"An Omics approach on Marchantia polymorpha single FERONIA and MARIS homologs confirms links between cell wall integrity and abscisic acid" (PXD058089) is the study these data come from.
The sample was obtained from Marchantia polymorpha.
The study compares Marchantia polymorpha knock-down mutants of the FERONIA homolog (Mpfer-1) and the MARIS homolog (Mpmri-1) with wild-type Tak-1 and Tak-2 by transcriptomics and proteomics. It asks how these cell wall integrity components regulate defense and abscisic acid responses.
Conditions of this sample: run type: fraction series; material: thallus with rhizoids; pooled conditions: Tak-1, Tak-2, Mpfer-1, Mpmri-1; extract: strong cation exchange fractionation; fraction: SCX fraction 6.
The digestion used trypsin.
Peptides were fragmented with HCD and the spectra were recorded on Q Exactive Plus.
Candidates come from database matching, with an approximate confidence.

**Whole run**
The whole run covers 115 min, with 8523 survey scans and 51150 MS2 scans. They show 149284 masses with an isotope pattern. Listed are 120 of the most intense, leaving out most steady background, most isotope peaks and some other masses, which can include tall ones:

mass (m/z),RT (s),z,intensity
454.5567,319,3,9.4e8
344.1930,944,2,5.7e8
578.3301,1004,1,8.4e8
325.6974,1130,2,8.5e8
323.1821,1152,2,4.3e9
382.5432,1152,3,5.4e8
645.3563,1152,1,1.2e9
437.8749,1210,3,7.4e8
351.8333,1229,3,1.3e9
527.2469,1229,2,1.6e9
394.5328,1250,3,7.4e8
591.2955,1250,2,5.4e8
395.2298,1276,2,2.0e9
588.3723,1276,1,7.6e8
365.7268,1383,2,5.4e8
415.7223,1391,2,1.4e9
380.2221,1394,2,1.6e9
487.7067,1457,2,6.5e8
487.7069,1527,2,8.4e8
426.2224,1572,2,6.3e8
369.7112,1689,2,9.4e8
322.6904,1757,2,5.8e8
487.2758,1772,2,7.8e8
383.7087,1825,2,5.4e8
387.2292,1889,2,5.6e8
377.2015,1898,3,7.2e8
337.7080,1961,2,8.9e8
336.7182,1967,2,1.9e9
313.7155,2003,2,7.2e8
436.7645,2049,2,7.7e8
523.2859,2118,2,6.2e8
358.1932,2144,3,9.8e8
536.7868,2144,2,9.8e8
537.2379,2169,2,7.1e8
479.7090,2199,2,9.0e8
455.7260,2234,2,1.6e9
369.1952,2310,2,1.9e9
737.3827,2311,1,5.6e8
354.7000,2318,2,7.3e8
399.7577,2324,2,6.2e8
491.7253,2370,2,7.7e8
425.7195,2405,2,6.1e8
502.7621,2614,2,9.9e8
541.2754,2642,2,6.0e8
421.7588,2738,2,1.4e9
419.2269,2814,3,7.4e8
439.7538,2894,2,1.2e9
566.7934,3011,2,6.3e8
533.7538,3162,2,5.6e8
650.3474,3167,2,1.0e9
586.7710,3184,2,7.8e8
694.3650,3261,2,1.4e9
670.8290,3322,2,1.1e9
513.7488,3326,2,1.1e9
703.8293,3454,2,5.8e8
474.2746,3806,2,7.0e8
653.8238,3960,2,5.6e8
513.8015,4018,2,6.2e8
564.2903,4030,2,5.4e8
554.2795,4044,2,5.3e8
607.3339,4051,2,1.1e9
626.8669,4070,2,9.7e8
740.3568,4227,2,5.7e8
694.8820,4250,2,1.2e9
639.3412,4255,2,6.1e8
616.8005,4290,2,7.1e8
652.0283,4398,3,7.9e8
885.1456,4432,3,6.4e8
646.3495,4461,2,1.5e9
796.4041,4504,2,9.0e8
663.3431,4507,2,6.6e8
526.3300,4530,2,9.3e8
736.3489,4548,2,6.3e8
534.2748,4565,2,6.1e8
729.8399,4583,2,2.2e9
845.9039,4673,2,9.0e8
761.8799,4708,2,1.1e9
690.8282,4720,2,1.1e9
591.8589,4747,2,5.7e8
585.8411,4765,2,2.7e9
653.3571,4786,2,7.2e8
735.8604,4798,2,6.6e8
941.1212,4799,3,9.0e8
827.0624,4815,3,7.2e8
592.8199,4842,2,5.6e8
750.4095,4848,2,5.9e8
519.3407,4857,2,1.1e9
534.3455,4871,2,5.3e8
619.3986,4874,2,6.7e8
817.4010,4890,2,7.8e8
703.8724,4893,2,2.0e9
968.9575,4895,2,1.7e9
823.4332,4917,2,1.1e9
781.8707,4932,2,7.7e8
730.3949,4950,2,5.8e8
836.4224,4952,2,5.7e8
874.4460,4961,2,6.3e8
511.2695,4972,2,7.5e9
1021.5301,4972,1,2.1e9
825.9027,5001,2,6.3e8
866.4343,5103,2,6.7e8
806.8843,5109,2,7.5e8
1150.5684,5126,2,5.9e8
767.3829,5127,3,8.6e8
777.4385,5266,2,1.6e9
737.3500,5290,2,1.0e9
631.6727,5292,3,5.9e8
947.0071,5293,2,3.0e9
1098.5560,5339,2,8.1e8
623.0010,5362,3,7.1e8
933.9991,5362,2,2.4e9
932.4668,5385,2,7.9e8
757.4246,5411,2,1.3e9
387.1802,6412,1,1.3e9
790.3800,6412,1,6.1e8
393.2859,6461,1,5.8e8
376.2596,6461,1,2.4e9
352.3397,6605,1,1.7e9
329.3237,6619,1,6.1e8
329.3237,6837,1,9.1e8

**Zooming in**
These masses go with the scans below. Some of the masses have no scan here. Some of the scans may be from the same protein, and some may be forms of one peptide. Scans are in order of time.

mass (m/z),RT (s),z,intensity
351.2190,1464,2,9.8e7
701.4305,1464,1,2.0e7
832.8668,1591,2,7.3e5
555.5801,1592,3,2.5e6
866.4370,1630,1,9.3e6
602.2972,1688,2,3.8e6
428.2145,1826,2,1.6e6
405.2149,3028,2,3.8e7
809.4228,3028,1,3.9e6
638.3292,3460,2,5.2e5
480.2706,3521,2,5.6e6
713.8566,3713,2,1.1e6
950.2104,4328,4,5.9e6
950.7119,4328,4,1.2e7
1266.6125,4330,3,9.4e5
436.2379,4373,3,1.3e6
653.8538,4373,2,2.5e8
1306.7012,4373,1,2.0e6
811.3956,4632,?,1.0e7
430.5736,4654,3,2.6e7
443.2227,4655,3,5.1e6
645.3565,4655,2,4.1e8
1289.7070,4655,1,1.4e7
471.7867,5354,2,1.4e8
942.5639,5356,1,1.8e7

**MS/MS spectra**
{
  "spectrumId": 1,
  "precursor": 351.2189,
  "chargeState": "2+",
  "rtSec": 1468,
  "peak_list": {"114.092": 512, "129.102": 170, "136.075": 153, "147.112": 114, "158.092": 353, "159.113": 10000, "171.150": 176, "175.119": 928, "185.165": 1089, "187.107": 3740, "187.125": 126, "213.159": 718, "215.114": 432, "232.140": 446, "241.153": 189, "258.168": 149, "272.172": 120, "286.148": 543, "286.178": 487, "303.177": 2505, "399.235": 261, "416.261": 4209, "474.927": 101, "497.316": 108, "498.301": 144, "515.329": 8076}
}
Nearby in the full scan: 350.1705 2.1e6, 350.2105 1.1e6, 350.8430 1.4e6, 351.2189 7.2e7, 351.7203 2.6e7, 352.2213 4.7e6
Peptide: SVVLAGR, 99%
Fragment annotation: 158.092 y1-NH3, 159.113 a2, 175.119 y1, 185.165 int(VL-CO), 187.107 b2, 213.159 int(VL), 215.114 y2-NH3, 232.140 y2, 258.168 y5++, 286.148 y3-NH3, 286.178 b3, 303.177 y3, 399.235 y4-NH3, 416.261 y4, 498.301 y5-NH3, 515.329 y5

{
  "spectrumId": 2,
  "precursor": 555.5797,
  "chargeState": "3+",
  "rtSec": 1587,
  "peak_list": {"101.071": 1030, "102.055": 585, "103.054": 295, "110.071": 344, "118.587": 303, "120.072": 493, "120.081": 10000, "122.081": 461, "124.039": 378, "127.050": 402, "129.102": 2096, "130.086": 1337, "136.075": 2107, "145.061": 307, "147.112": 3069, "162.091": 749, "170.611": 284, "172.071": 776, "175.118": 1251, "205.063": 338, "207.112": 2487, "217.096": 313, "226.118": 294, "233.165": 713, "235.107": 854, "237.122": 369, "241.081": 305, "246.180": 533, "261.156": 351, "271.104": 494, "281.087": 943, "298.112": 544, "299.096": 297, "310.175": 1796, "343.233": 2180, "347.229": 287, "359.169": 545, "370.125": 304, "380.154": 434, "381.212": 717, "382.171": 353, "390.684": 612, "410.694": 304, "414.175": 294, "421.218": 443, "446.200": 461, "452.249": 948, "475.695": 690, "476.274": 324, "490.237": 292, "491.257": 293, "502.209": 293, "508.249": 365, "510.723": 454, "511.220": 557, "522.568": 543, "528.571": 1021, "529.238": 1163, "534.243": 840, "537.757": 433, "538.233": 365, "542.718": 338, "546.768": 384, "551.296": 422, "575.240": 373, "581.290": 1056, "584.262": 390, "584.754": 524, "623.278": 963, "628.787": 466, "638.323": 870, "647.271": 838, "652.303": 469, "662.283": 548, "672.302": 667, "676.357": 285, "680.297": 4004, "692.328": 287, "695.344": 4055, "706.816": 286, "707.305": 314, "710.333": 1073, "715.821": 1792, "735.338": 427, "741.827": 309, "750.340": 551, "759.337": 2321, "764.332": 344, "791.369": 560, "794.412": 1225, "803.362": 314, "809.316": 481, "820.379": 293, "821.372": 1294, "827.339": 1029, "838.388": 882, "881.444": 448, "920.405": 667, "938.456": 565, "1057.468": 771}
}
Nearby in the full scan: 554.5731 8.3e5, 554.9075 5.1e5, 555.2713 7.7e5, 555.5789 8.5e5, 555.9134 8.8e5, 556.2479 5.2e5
Peptide: RYTSN[Deamidated]GM[Oxidation]QEEAAYK, 99%
Fragment annotation: 101.071 imm Q, 102.055 imm E, 129.102 y1-H2O, 130.086 y1-NH3, 136.075 imm Y, 147.112 y1, 310.175 y2, 381.212 y3, 410.694 y7-H2O++, 421.218 b3, 452.249 y4, 490.237 b4-H2O, 508.249 b4, 534.243 precursor-CH4SO+++, 542.718 b9++, 581.290 y5, 623.278 b5, 652.303 a6, 662.283 b6-H2O, 680.297 b6, 692.328 y6-H2O, 710.333 y6, 809.316 b7-H2O, 820.379 y7-H2O, 827.339 b7, 838.388 y7

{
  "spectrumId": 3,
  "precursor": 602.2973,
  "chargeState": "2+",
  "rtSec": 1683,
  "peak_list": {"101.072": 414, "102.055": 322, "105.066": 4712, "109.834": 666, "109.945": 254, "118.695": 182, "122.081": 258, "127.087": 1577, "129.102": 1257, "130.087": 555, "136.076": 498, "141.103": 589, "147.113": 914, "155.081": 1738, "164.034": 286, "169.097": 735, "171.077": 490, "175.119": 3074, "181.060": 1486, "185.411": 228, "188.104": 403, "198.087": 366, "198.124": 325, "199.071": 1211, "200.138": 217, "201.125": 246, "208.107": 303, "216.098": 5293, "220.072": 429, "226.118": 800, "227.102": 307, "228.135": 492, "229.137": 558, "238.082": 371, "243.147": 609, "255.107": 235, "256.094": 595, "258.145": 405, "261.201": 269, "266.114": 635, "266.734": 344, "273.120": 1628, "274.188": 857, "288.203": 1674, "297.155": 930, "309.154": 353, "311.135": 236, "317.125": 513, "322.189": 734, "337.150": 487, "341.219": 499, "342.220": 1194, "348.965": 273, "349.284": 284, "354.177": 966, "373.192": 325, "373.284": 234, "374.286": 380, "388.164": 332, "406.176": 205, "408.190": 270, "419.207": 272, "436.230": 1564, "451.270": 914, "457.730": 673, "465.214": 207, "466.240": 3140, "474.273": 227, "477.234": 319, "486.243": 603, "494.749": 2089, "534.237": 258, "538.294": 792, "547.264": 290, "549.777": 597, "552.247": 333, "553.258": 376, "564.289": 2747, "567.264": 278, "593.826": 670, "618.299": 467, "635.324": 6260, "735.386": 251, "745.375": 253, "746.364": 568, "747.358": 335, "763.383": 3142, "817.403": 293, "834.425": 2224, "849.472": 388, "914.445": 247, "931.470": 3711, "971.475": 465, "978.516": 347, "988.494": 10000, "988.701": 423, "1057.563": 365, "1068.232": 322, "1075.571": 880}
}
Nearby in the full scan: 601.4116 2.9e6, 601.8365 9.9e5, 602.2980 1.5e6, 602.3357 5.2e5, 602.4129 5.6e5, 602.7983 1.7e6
Peptide: SQGPAQAQNFR, 99%
Fragment annotation: 101.072 imm Q, 127.087 int(GP-CO), 141.103 int(PA-CO), 155.081 int(GP), 169.097 int(PA), 175.119 y1, 188.104 a2, 198.087 b2-H2O, 199.071 b2-NH3, 216.098 b2, 226.118 int(GPA), 255.107 b3-H2O, 256.094 b3-NH3, 273.120 b3, 297.155 int(PAQ), 322.189 y2, 354.177 int(QGPA), 419.207 y3-NH3, 436.230 y3, 457.730 y8-NH3++, 466.240 y8++, 486.243 y9-NH3++, 494.749 y9++, 547.264 y4-NH3, 552.247 b6-NH3, 564.289 y4, 618.299 y5-NH3, 635.324 y5, 746.364 y6-NH3, 763.383 y6, 817.403 y7-NH3, 834.425 y7, 914.445 y8-NH3, 931.470 y8, 971.475 y9-NH3, 988.494 y9

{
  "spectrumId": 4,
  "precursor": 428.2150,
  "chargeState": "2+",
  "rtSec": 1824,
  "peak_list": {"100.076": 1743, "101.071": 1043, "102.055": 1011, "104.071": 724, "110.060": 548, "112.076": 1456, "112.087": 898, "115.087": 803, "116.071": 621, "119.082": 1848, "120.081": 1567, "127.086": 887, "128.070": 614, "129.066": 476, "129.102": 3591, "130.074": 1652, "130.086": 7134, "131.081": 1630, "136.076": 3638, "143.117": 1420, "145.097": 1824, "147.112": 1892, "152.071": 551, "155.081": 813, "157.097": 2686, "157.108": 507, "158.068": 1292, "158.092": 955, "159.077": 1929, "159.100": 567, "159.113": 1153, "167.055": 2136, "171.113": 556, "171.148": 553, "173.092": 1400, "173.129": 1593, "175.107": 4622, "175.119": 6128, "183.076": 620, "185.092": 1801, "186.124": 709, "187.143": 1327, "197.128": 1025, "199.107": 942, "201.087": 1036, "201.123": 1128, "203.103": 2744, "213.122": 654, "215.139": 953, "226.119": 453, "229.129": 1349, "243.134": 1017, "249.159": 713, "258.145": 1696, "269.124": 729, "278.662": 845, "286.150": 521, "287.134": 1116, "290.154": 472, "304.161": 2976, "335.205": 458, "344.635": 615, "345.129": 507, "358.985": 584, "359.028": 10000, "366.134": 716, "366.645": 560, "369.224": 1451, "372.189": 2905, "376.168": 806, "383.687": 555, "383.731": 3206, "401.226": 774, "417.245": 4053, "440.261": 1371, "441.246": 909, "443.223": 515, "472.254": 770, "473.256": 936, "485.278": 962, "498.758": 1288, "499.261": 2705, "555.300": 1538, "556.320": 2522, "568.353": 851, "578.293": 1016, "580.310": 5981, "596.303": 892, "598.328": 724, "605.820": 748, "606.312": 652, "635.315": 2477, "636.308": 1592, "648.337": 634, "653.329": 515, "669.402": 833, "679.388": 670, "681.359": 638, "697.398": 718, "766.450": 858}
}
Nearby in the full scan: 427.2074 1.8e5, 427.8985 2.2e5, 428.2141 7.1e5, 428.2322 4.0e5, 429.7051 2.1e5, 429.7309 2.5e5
Peptide: none found

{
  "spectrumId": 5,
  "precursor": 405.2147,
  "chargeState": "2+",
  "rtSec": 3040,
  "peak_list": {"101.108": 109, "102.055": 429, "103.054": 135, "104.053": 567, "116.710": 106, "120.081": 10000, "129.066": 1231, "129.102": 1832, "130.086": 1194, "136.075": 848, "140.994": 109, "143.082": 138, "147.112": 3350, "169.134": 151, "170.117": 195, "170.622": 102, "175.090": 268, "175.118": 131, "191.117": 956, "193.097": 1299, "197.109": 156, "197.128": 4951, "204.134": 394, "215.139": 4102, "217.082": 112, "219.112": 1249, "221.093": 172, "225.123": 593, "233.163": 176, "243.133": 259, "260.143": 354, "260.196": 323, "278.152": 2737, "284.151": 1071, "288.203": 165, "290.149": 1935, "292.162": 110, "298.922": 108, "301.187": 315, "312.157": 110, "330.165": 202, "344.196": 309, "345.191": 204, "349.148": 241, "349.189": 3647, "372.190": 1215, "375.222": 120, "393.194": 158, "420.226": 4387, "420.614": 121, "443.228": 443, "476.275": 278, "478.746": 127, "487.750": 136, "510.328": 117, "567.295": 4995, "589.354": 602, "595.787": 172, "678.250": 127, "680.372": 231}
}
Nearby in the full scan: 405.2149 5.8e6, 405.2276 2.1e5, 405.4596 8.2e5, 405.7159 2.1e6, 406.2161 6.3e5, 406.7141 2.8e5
Peptide: EIFAAMK, 99%
Fragment annotation: 101.108 imm K, 102.055 a1, 104.053 imm M, 120.081 imm F, 129.102 y1-H2O, 130.086 y1-NH3, 143.082 int(AA), 147.112 y1, 191.117 int(FA-CO), 215.139 a2, 219.112 int(FA), 225.123 b2-H2O, 243.133 b2, 260.143 y2-H2O, 278.152 y2, 284.151 y5++, 290.149 int(FAA), 349.189 y3, 372.190 b3-H2O, 420.226 y4, 443.228 b4-H2O, 567.295 y5, 680.372 y6

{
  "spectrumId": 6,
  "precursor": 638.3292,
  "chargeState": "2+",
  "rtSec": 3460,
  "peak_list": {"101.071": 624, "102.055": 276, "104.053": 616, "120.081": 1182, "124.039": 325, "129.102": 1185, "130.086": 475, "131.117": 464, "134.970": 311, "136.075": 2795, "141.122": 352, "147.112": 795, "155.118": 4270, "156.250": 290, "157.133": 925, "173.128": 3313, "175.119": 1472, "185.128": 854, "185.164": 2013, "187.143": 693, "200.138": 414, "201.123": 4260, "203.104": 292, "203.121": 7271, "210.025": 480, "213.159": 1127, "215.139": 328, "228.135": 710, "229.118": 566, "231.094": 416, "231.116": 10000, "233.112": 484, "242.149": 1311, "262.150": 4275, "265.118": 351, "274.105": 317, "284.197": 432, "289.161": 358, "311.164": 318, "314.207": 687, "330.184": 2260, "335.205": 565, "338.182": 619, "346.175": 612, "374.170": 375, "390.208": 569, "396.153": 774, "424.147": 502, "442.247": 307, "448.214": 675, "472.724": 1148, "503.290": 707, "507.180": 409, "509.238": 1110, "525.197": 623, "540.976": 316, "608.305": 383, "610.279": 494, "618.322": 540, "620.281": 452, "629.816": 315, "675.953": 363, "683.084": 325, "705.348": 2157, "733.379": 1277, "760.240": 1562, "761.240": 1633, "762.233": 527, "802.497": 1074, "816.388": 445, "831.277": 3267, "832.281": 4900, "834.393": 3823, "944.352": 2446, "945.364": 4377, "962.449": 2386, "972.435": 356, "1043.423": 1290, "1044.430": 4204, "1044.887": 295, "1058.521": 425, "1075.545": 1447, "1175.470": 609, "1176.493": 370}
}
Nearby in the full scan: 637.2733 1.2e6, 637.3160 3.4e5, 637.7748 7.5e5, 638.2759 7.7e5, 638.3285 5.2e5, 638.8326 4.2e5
Peptide: SLLQESDLNTR, 99%
Fragment annotation: 101.071 imm Q, 102.055 imm E, 173.128 a2, 175.119 y1, 201.123 b2, 314.207 b3, 390.208 y3, 472.724 y8-H2O++, 503.290 y4, 618.322 y5, 629.816 precursor-NH3++, 705.348 y6, 816.388 y7-H2O, 834.393 y7, 962.449 y8, 1058.521 y9-NH3, 1075.545 y9

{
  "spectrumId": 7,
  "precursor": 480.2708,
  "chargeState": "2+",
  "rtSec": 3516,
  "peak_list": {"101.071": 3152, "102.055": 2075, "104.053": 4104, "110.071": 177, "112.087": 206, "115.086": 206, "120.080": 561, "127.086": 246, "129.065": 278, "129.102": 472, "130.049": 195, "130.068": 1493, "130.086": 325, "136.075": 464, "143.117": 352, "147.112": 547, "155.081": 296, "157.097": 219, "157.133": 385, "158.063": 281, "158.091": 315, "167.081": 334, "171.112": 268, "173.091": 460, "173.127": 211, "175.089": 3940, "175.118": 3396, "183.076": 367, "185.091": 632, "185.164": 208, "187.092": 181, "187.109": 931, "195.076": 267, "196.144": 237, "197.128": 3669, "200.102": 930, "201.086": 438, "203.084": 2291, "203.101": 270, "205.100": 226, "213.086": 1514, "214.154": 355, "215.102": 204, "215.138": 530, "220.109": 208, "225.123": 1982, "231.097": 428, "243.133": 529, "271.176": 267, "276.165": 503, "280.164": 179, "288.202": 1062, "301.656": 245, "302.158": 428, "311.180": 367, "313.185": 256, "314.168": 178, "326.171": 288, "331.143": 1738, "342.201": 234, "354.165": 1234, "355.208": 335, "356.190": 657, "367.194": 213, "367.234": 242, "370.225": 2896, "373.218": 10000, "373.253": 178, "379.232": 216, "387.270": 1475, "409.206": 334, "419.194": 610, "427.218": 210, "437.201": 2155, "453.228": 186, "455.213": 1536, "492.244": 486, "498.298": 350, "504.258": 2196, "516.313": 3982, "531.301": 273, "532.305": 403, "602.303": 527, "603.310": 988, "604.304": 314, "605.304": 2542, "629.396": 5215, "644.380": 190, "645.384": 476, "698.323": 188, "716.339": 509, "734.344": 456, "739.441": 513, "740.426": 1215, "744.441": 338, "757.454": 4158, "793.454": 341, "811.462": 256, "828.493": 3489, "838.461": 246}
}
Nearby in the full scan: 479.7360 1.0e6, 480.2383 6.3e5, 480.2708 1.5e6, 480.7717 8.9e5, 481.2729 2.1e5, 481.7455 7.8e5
Peptide: MAQIEVLR, 99%
Fragment annotation: 101.071 imm Q, 102.055 imm E, 104.053 imm M, 112.087 imm R-NH3, 158.091 y1-NH3, 175.089 a2, 175.118 y1, 200.102 int(AQ), 203.084 b2, 215.138 int(IE-CO), 225.123 int(IE-H2O), 243.133 int(IE), 271.176 y2-NH3, 288.202 y2, 313.185 int(AQI), 331.143 b3, 342.201 int(IEV), 370.225 y6-H2O++, 379.232 y6++, 387.270 y3, 498.298 y4-H2O, 516.313 y4, 629.396 y5, 739.441 y6-H2O, 740.426 y6-NH3, 757.454 y6, 811.462 y7-NH3, 828.493 y7

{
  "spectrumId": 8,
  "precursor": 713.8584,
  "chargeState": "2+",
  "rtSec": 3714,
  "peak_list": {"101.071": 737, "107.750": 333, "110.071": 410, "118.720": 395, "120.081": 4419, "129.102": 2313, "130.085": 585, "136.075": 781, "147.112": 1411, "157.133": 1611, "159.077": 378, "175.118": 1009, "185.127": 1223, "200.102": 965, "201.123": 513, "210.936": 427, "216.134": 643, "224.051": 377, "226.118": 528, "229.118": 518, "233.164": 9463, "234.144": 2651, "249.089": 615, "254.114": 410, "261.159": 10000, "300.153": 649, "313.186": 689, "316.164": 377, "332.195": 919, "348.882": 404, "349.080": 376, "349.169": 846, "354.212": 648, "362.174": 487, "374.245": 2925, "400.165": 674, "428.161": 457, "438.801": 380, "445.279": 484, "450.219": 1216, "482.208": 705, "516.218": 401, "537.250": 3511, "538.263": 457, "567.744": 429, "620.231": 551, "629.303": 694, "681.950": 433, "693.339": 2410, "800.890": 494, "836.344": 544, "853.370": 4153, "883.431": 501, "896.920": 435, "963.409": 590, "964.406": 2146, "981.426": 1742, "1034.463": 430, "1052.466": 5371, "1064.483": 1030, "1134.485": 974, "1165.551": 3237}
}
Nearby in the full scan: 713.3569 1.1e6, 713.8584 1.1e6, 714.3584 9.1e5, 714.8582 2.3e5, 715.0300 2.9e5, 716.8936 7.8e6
Peptide: LFLAQC[Carbamidomethyl]GVSTDSK via the M+1 peak, 99%
Fragment annotation: 101.071 imm Q, 120.081 imm F, 129.102 y1-H2O, 130.085 y1-NH3, 147.112 y1, 157.133 int(LA-CO), 185.127 int(LA), 200.102 int(AQ), 216.134 y2-H2O, 233.164 a2, 234.144 y2, 261.159 b2, 313.186 int(LAQ), 332.195 int(FLA), 349.169 y3, 374.245 b3, 445.279 b4, 450.219 y4, 482.208 y9-H2O++, 537.250 y5, 693.339 y7, 836.344 y8-NH3, 853.370 y8, 963.409 y9-H2O, 964.406 y9-NH3, 981.426 y9, 1034.463 y10-H2O, 1052.466 y10, 1165.551 y11

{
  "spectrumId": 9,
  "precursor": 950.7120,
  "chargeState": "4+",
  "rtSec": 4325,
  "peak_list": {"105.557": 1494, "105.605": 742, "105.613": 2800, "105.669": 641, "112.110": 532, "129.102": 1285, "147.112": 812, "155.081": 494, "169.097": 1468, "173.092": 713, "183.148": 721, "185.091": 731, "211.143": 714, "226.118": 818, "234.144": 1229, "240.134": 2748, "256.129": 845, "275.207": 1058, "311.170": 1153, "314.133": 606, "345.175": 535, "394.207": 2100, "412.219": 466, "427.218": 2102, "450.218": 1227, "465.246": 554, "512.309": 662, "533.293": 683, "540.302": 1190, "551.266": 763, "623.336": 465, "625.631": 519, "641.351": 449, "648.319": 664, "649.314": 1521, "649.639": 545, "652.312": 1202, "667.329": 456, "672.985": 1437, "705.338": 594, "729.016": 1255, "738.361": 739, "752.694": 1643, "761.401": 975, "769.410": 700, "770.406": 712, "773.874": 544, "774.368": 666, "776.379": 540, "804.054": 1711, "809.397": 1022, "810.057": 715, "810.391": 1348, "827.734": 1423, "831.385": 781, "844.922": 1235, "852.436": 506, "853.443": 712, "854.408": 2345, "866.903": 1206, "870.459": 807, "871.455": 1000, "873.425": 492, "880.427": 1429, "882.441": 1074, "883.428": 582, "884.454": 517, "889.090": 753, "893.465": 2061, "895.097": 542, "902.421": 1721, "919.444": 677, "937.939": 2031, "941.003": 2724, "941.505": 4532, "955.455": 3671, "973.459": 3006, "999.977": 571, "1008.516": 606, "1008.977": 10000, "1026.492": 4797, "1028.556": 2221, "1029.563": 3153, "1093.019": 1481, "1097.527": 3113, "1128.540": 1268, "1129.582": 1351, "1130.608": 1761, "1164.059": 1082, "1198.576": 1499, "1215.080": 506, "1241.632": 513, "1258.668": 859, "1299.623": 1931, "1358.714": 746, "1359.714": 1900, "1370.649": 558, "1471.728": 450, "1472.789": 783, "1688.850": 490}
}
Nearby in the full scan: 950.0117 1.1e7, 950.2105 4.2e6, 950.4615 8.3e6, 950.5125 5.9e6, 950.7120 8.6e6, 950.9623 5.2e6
Peptide: AGEPFGGEEKKEETTAAAAAAPAAATATTAATTTTTSESK via the M+2 peak, 99%
Fragment annotation: 129.102 y1-H2O, 147.112 y1, 169.097 int(AP), 173.092 y3-H2O++, 234.144 y2, 240.134 int(AAP), 311.170 int(AAAP), 345.175 y3-H2O, 412.219 int(PAAAT), 450.218 y4, 551.266 y5, 625.631 b19+++, 649.314 b20+++, 652.312 y6, 672.985 b21+++, 705.338 b22+++, 729.016 b23+++, 752.694 b24+++, 776.379 b25+++, 810.057 b26+++, 810.391 b26+++ M+1, 831.385 b16++, 854.408 y8, 866.903 b17++, 882.441 y19-H2O++, 902.421 b18++, 937.939 b19++, 955.455 y9, 973.459 b20++, 999.977 b21-H2O++, 1008.977 b21++, 1026.492 y10, 1093.019 b23++, 1097.527 y11, 1128.540 b24++, 1164.059 b25++, 1198.576 y12, 1299.623 y13, 1370.649 y14

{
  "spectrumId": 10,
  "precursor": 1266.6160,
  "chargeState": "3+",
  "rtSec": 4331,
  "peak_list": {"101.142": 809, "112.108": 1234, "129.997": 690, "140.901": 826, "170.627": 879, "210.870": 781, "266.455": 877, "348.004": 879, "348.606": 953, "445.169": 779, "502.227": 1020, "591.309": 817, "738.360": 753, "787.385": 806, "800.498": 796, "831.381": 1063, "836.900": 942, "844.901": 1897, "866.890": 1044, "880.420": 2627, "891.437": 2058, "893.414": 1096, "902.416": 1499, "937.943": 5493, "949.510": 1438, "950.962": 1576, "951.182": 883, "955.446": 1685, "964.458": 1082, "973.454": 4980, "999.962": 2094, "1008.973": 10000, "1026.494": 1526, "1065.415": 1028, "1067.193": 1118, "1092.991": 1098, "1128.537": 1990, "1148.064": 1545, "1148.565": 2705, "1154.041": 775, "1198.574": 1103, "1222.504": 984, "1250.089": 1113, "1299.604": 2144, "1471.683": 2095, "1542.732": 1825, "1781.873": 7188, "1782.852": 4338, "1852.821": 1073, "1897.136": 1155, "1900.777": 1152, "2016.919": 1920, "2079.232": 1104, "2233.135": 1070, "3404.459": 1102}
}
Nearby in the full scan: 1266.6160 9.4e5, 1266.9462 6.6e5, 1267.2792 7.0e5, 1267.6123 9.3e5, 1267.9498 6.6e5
Peptide: AGEPFGGEEKKEETTAAAAAAPAAATATTAATTTTTSESK, 90%
Fragment annotation: 502.227 b5, 831.381 b16++, 866.890 b17++, 891.437 y19++, 893.414 b18-H2O++, 902.416 b18++, 937.943 b19++, 955.446 y9, 964.458 b20-H2O++, 973.454 b20++, 999.962 b21-H2O++, 1008.973 b21++, 1026.494 y10, 1128.537 b24++, 1198.574 y12, 1250.089 b27++, 1299.604 y13, 1471.683 b14-H2O, 1542.732 y16, 1781.873 y19, 1782.852 b38++, 2016.919 b21

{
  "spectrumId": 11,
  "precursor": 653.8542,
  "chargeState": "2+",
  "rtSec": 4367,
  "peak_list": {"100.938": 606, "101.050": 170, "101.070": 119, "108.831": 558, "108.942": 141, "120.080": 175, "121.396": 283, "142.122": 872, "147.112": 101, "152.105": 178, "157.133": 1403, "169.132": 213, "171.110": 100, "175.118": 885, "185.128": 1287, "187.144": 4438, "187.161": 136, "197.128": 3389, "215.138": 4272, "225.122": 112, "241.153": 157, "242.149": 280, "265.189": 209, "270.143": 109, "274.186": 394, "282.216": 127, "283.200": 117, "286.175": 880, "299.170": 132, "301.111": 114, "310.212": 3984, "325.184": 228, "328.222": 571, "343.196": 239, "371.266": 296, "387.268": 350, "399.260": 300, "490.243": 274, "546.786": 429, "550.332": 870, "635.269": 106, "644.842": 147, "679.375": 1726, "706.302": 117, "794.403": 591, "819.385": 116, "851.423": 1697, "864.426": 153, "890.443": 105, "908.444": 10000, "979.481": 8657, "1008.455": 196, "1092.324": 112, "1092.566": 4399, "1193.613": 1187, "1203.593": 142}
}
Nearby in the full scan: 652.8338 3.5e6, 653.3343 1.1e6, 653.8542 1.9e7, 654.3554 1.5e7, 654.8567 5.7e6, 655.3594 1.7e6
Peptide: ITLAGGDEYIVR, 99%
Fragment annotation: 157.133 int(LA-CO), 175.118 y1, 185.128 int(LA), 187.144 a2, 197.128 b2-H2O, 215.138 b2, 242.149 int(LAG), 274.186 y2, 286.175 int(TLA), 299.170 int(LAGG), 301.111 int(AGGD), 310.212 b3-H2O, 328.222 b3, 343.196 int(TLAG), 371.266 a4, 387.268 y3, 399.260 b4, 490.243 y9++, 546.786 y10++, 550.332 y4, 644.842 precursor-H2O++, 679.375 y5, 794.403 y6, 851.423 y7, 908.444 y8, 979.481 y9, 1092.566 y10, 1193.613 y11

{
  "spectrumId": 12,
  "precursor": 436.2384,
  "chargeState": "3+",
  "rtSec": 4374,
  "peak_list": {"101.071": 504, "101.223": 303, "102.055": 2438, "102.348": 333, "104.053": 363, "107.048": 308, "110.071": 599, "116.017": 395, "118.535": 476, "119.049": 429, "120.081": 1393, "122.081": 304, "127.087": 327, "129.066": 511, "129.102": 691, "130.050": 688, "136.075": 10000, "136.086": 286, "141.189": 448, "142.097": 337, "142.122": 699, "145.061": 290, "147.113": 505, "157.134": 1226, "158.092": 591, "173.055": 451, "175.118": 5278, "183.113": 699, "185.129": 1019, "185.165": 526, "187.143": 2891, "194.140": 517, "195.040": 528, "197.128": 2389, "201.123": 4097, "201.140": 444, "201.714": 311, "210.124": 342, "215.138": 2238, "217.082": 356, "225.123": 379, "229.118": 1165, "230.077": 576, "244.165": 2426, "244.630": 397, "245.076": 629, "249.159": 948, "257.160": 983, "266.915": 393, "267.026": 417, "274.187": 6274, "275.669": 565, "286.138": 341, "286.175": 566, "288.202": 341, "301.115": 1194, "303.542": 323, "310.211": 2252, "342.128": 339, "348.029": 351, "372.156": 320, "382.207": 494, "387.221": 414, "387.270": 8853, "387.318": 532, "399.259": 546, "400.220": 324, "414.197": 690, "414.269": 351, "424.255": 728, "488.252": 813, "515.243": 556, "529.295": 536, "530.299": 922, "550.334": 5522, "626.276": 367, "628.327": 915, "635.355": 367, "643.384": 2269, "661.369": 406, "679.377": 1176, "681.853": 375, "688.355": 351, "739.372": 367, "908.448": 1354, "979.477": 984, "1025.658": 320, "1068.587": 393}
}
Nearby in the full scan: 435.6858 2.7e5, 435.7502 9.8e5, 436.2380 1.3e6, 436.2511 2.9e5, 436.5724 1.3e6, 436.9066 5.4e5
Same neutral mass as scan 11, in a different charge state and at about the same time. The peaks in common include scan 11's b4, y1, y2, y3, y4, y5, y8 and y9.
Peptide: ITLAGGDEYIVR, 99%
Fragment annotation: 101.071 int(AG-CO), 102.055 imm E, 129.066 int(AG), 136.075 imm Y, 145.061 int(GD-CO), 157.134 int(LA-CO), 158.092 y1-NH3, 173.055 int(GD), 175.118 y1, 185.129 int(LA), 187.143 a2, 194.140 y3++, 197.128 b2-H2O, 215.138 b2, 217.082 int(DE-CO), 230.077 int(GGD), 245.076 int(DE), 257.160 y2-NH3, 274.187 y2, 275.669 y4++, 286.175 int(TLA), 301.115 int(AGGD), 310.211 b3-H2O, 387.270 y3, 399.259 b4, 550.334 y4, 628.327 b7, 661.369 y5-H2O, 679.377 y5, 908.448 y8, 979.477 y9

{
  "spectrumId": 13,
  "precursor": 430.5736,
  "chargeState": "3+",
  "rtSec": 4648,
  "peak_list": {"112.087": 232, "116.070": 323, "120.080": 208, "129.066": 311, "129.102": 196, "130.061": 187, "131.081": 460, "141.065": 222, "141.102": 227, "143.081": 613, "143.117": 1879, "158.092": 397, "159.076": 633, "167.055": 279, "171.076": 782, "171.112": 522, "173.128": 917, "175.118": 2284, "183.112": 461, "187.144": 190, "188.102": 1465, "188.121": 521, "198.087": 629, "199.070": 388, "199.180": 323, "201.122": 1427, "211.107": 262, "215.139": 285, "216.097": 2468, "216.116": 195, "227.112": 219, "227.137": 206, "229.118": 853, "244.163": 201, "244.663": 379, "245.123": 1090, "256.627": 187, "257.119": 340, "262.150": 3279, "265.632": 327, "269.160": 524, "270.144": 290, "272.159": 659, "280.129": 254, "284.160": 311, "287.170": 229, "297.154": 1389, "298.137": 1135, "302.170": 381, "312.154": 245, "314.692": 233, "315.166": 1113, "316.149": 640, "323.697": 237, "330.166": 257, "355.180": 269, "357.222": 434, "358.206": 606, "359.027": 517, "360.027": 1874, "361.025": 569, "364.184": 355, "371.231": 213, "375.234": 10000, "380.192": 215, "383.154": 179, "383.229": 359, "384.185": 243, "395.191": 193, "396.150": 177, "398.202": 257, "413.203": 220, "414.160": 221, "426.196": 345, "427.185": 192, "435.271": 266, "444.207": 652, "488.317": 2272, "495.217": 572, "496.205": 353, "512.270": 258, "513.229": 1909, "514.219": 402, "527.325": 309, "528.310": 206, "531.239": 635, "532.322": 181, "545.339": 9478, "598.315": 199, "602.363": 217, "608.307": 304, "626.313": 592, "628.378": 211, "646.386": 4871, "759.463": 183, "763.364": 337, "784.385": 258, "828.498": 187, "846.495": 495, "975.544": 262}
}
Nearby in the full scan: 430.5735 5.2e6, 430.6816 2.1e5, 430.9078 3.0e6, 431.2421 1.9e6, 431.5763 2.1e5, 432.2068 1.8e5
Peptide: NTVESITGIISR, 99%
Fragment annotation: 112.087 imm R-NH3, 131.081 int(TG-CO), 141.065 int(TG-H2O), 143.117 int(GI-CO), 158.092 y1-NH3, 159.076 int(TG), 171.112 int(GI), 173.128 int(TV-CO), 175.118 y1, 183.112 int(TV-H2O), 187.144 int(IT-CO), 188.102 a2, 188.121 y3++, 198.087 b2-H2O, 199.070 b2-NH3, 201.122 int(TV), 211.107 int(VE-H2O), 215.139 int(IT), 216.097 b2, 229.118 int(VE), 244.663 y4++, 245.123 y2-NH3, 262.150 y2, 272.159 int(ITG), 284.160 int(SIT-H2O), 287.170 a3, 297.154 b3-H2O, 298.137 b3-NH3, 302.170 int(SIT), 312.154 int(TVE-H2O), 314.692 y6-H2O++, 315.166 b3, 316.149 int(VES), 323.697 y6++, 330.166 int(TVE), 357.222 y3-H2O, 358.206 y3-NH3, 371.231 y7-H2O++, 375.234 y3, 426.196 b4-H2O, 427.185 b4-NH3, 444.207 b4, 488.317 y4, 513.229 b5-H2O, 527.325 y5-H2O, 528.310 y5-NH3, 531.239 b5, 545.339 y5, 626.313 b6-H2O, 628.378 y6-H2O, 646.386 y6, 759.463 y7, 784.385 b8-H2O, 828.498 y8-H2O, 846.495 y8, 975.544 y9

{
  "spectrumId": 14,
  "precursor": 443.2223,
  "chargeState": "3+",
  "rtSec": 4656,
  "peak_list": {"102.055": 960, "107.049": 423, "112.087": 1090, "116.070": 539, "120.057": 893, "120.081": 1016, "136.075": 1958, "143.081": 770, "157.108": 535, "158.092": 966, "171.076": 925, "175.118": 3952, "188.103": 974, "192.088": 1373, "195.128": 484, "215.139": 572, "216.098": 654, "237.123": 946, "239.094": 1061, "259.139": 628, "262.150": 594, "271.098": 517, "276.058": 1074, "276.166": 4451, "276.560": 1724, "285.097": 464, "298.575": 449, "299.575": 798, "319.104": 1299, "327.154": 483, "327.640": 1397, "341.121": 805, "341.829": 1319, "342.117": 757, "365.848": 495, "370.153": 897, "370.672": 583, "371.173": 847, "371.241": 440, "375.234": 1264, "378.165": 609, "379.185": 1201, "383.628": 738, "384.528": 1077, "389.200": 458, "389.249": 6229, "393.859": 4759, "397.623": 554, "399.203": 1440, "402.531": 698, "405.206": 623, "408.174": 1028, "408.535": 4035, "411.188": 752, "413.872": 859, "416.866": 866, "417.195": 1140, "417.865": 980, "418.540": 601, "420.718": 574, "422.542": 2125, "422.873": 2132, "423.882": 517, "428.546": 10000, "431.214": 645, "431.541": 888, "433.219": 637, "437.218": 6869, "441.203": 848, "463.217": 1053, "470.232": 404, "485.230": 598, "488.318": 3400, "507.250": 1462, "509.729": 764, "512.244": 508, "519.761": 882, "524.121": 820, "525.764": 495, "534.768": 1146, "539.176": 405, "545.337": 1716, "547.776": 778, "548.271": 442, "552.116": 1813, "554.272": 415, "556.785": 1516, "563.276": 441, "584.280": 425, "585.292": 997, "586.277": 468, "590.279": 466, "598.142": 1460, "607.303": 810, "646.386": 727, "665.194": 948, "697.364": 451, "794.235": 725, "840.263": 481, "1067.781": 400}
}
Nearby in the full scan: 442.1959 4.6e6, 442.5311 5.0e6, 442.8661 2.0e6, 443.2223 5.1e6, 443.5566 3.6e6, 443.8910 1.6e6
Compared with scan 13, this peptide measures about 37.95 Da heavier. Recurring here: scan 13's b2, y1, y2, y3, y4, y5 and y6.
Peptide: NTVESITGIISR + a calcium ion in place of two protons (+37.947 Da) (site open), 90%
Fragment annotation: 112.087 imm R-NH3, 157.108 y1-H2O, 158.092 y1-NH3, 175.118 y1, 188.103 a2, 216.098 b2, 262.150 y2, 375.234 y3, 405.206 y11+++, 437.218 precursor-H2O+++, 488.318 y4, 507.250 y9++, 545.337 y5, 547.776 y10-H2O++, 548.271 y10-NH3++, 556.785 y10++, 607.303 y11++, 646.386 y6

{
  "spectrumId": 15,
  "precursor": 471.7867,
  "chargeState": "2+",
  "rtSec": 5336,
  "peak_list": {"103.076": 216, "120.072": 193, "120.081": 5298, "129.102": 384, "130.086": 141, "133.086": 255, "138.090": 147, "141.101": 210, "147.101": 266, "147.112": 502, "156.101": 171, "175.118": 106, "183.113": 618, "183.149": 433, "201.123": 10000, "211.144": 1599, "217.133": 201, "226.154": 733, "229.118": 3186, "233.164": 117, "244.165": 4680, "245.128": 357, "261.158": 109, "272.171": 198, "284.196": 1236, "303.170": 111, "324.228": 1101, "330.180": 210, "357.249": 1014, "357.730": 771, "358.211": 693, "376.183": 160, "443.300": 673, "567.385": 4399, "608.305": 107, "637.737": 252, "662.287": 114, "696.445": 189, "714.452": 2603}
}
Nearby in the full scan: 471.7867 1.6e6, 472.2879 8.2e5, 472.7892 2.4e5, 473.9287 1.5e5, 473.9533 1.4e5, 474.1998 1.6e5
Peptide: DLFPLLPK, 99%
Fragment annotation: 120.081 imm F, 129.102 y1-H2O, 130.086 y1-NH3, 147.112 y1, 183.149 int(PL-CO), 201.123 a2, 211.144 int(PL), 217.133 int(FP-CO), 226.154 y2-H2O, 229.118 b2, 233.164 int(LF-CO), 244.165 y2, 245.128 int(FP), 261.158 int(LF), 284.196 y5++, 324.228 int(PLL), 357.249 y3, 357.730 y6++, 358.211 int(LFP), 376.183 b3, 567.385 y5, 714.452 y6

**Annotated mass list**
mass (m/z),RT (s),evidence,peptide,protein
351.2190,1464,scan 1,SVVLAGR,"Ketol-acid reductoisomerase, chloroplastic (A0AAF6APK1)"
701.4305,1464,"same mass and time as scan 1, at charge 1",SVVLAGR,"Ketol-acid reductoisomerase, chloroplastic (A0AAF6APK1)"
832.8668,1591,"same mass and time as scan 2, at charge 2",RYTSN[Deamidated]GM[Oxidation]QEEAAYK,"Ketol-acid reductoisomerase, chloroplastic (A0AAF6APK1)"
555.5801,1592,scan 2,RYTSN[Deamidated]GM[Oxidation]QEEAAYK,"Ketol-acid reductoisomerase, chloroplastic (A0AAF6APK1)"
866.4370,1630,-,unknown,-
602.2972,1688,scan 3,SQGPAQAQNFR,"Ketol-acid reductoisomerase, chloroplastic (A0AAF6APK1)"
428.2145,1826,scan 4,unknown,-
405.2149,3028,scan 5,EIFAAMK,"Ketol-acid reductoisomerase, chloroplastic (A0AAF6APK1)"
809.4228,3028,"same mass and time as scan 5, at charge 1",EIFAAMK,"Ketol-acid reductoisomerase, chloroplastic (A0AAF6APK1)"
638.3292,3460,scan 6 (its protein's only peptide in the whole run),SLLQESDLNTR,Condensin complex subunit 1 C-terminal domain-containing protein (A0A2R6XMB4) (rests on one peptide)
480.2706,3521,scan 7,MAQIEVLR,"Ketol-acid reductoisomerase, chloroplastic (A0AAF6APK1)"
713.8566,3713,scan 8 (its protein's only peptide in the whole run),LFLAQC[Carbamidomethyl]GVSTDSK via the M+1 peak,Methyltransferase type 11 domain-containing protein (A0A176W3F3) (rests on one peptide)
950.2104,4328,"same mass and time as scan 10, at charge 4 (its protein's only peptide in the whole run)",AGEPFGGEEKKEETTAAAAAAPAAATATTAATTTTTSESK,RanBD1 domain-containing protein (A0A176WK04) (rests on one peptide)
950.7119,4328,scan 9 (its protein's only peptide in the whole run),AGEPFGGEEKKEETTAAAAAAPAAATATTAATTTTTSESK via the M+2 peak,RanBD1 domain-containing protein (A0A176WK04) (rests on one peptide)
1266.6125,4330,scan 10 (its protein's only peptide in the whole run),AGEPFGGEEKKEETTAAAAAAPAAATATTAATTTTTSESK,RanBD1 domain-containing protein (A0A176WK04) (rests on one peptide)
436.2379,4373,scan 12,ITLAGGDEYIVR,"Ketol-acid reductoisomerase, chloroplastic (A0AAF6APK1)"
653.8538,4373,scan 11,ITLAGGDEYIVR,"Ketol-acid reductoisomerase, chloroplastic (A0AAF6APK1)"
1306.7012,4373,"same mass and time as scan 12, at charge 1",ITLAGGDEYIVR,"Ketol-acid reductoisomerase, chloroplastic (A0AAF6APK1)"
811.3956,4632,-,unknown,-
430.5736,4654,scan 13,NTVESITGIISR,"Ketol-acid reductoisomerase, chloroplastic (A0AAF6APK1)"
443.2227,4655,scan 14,NTVESITGIISR with a calcium ion in place of two protons (+37.947 Da) (unlocalised),"Ketol-acid reductoisomerase, chloroplastic (A0AAF6APK1)"
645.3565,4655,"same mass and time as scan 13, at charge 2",NTVESITGIISR,"Ketol-acid reductoisomerase, chloroplastic (A0AAF6APK1)"
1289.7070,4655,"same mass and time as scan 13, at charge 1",NTVESITGIISR,"Ketol-acid reductoisomerase, chloroplastic (A0AAF6APK1)"
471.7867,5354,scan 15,DLFPLLPK,"Ketol-acid reductoisomerase, chloroplastic (A0AAF6APK1)"
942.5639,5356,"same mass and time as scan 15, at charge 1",DLFPLLPK,"Ketol-acid reductoisomerase, chloroplastic (A0AAF6APK1)"

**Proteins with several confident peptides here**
- Scans 1, 2, 3, 5, 7, 11, 12, 13, 14 and 15: 8 peptides of Ketol-acid reductoisomerase, chloroplastic (Mp_1g12950, A0AAF6APK1). These scans cover residues 99-110, 114-121, 136-146, 212-218, 338-363, 415-421 and 474-481 of its 595 residues.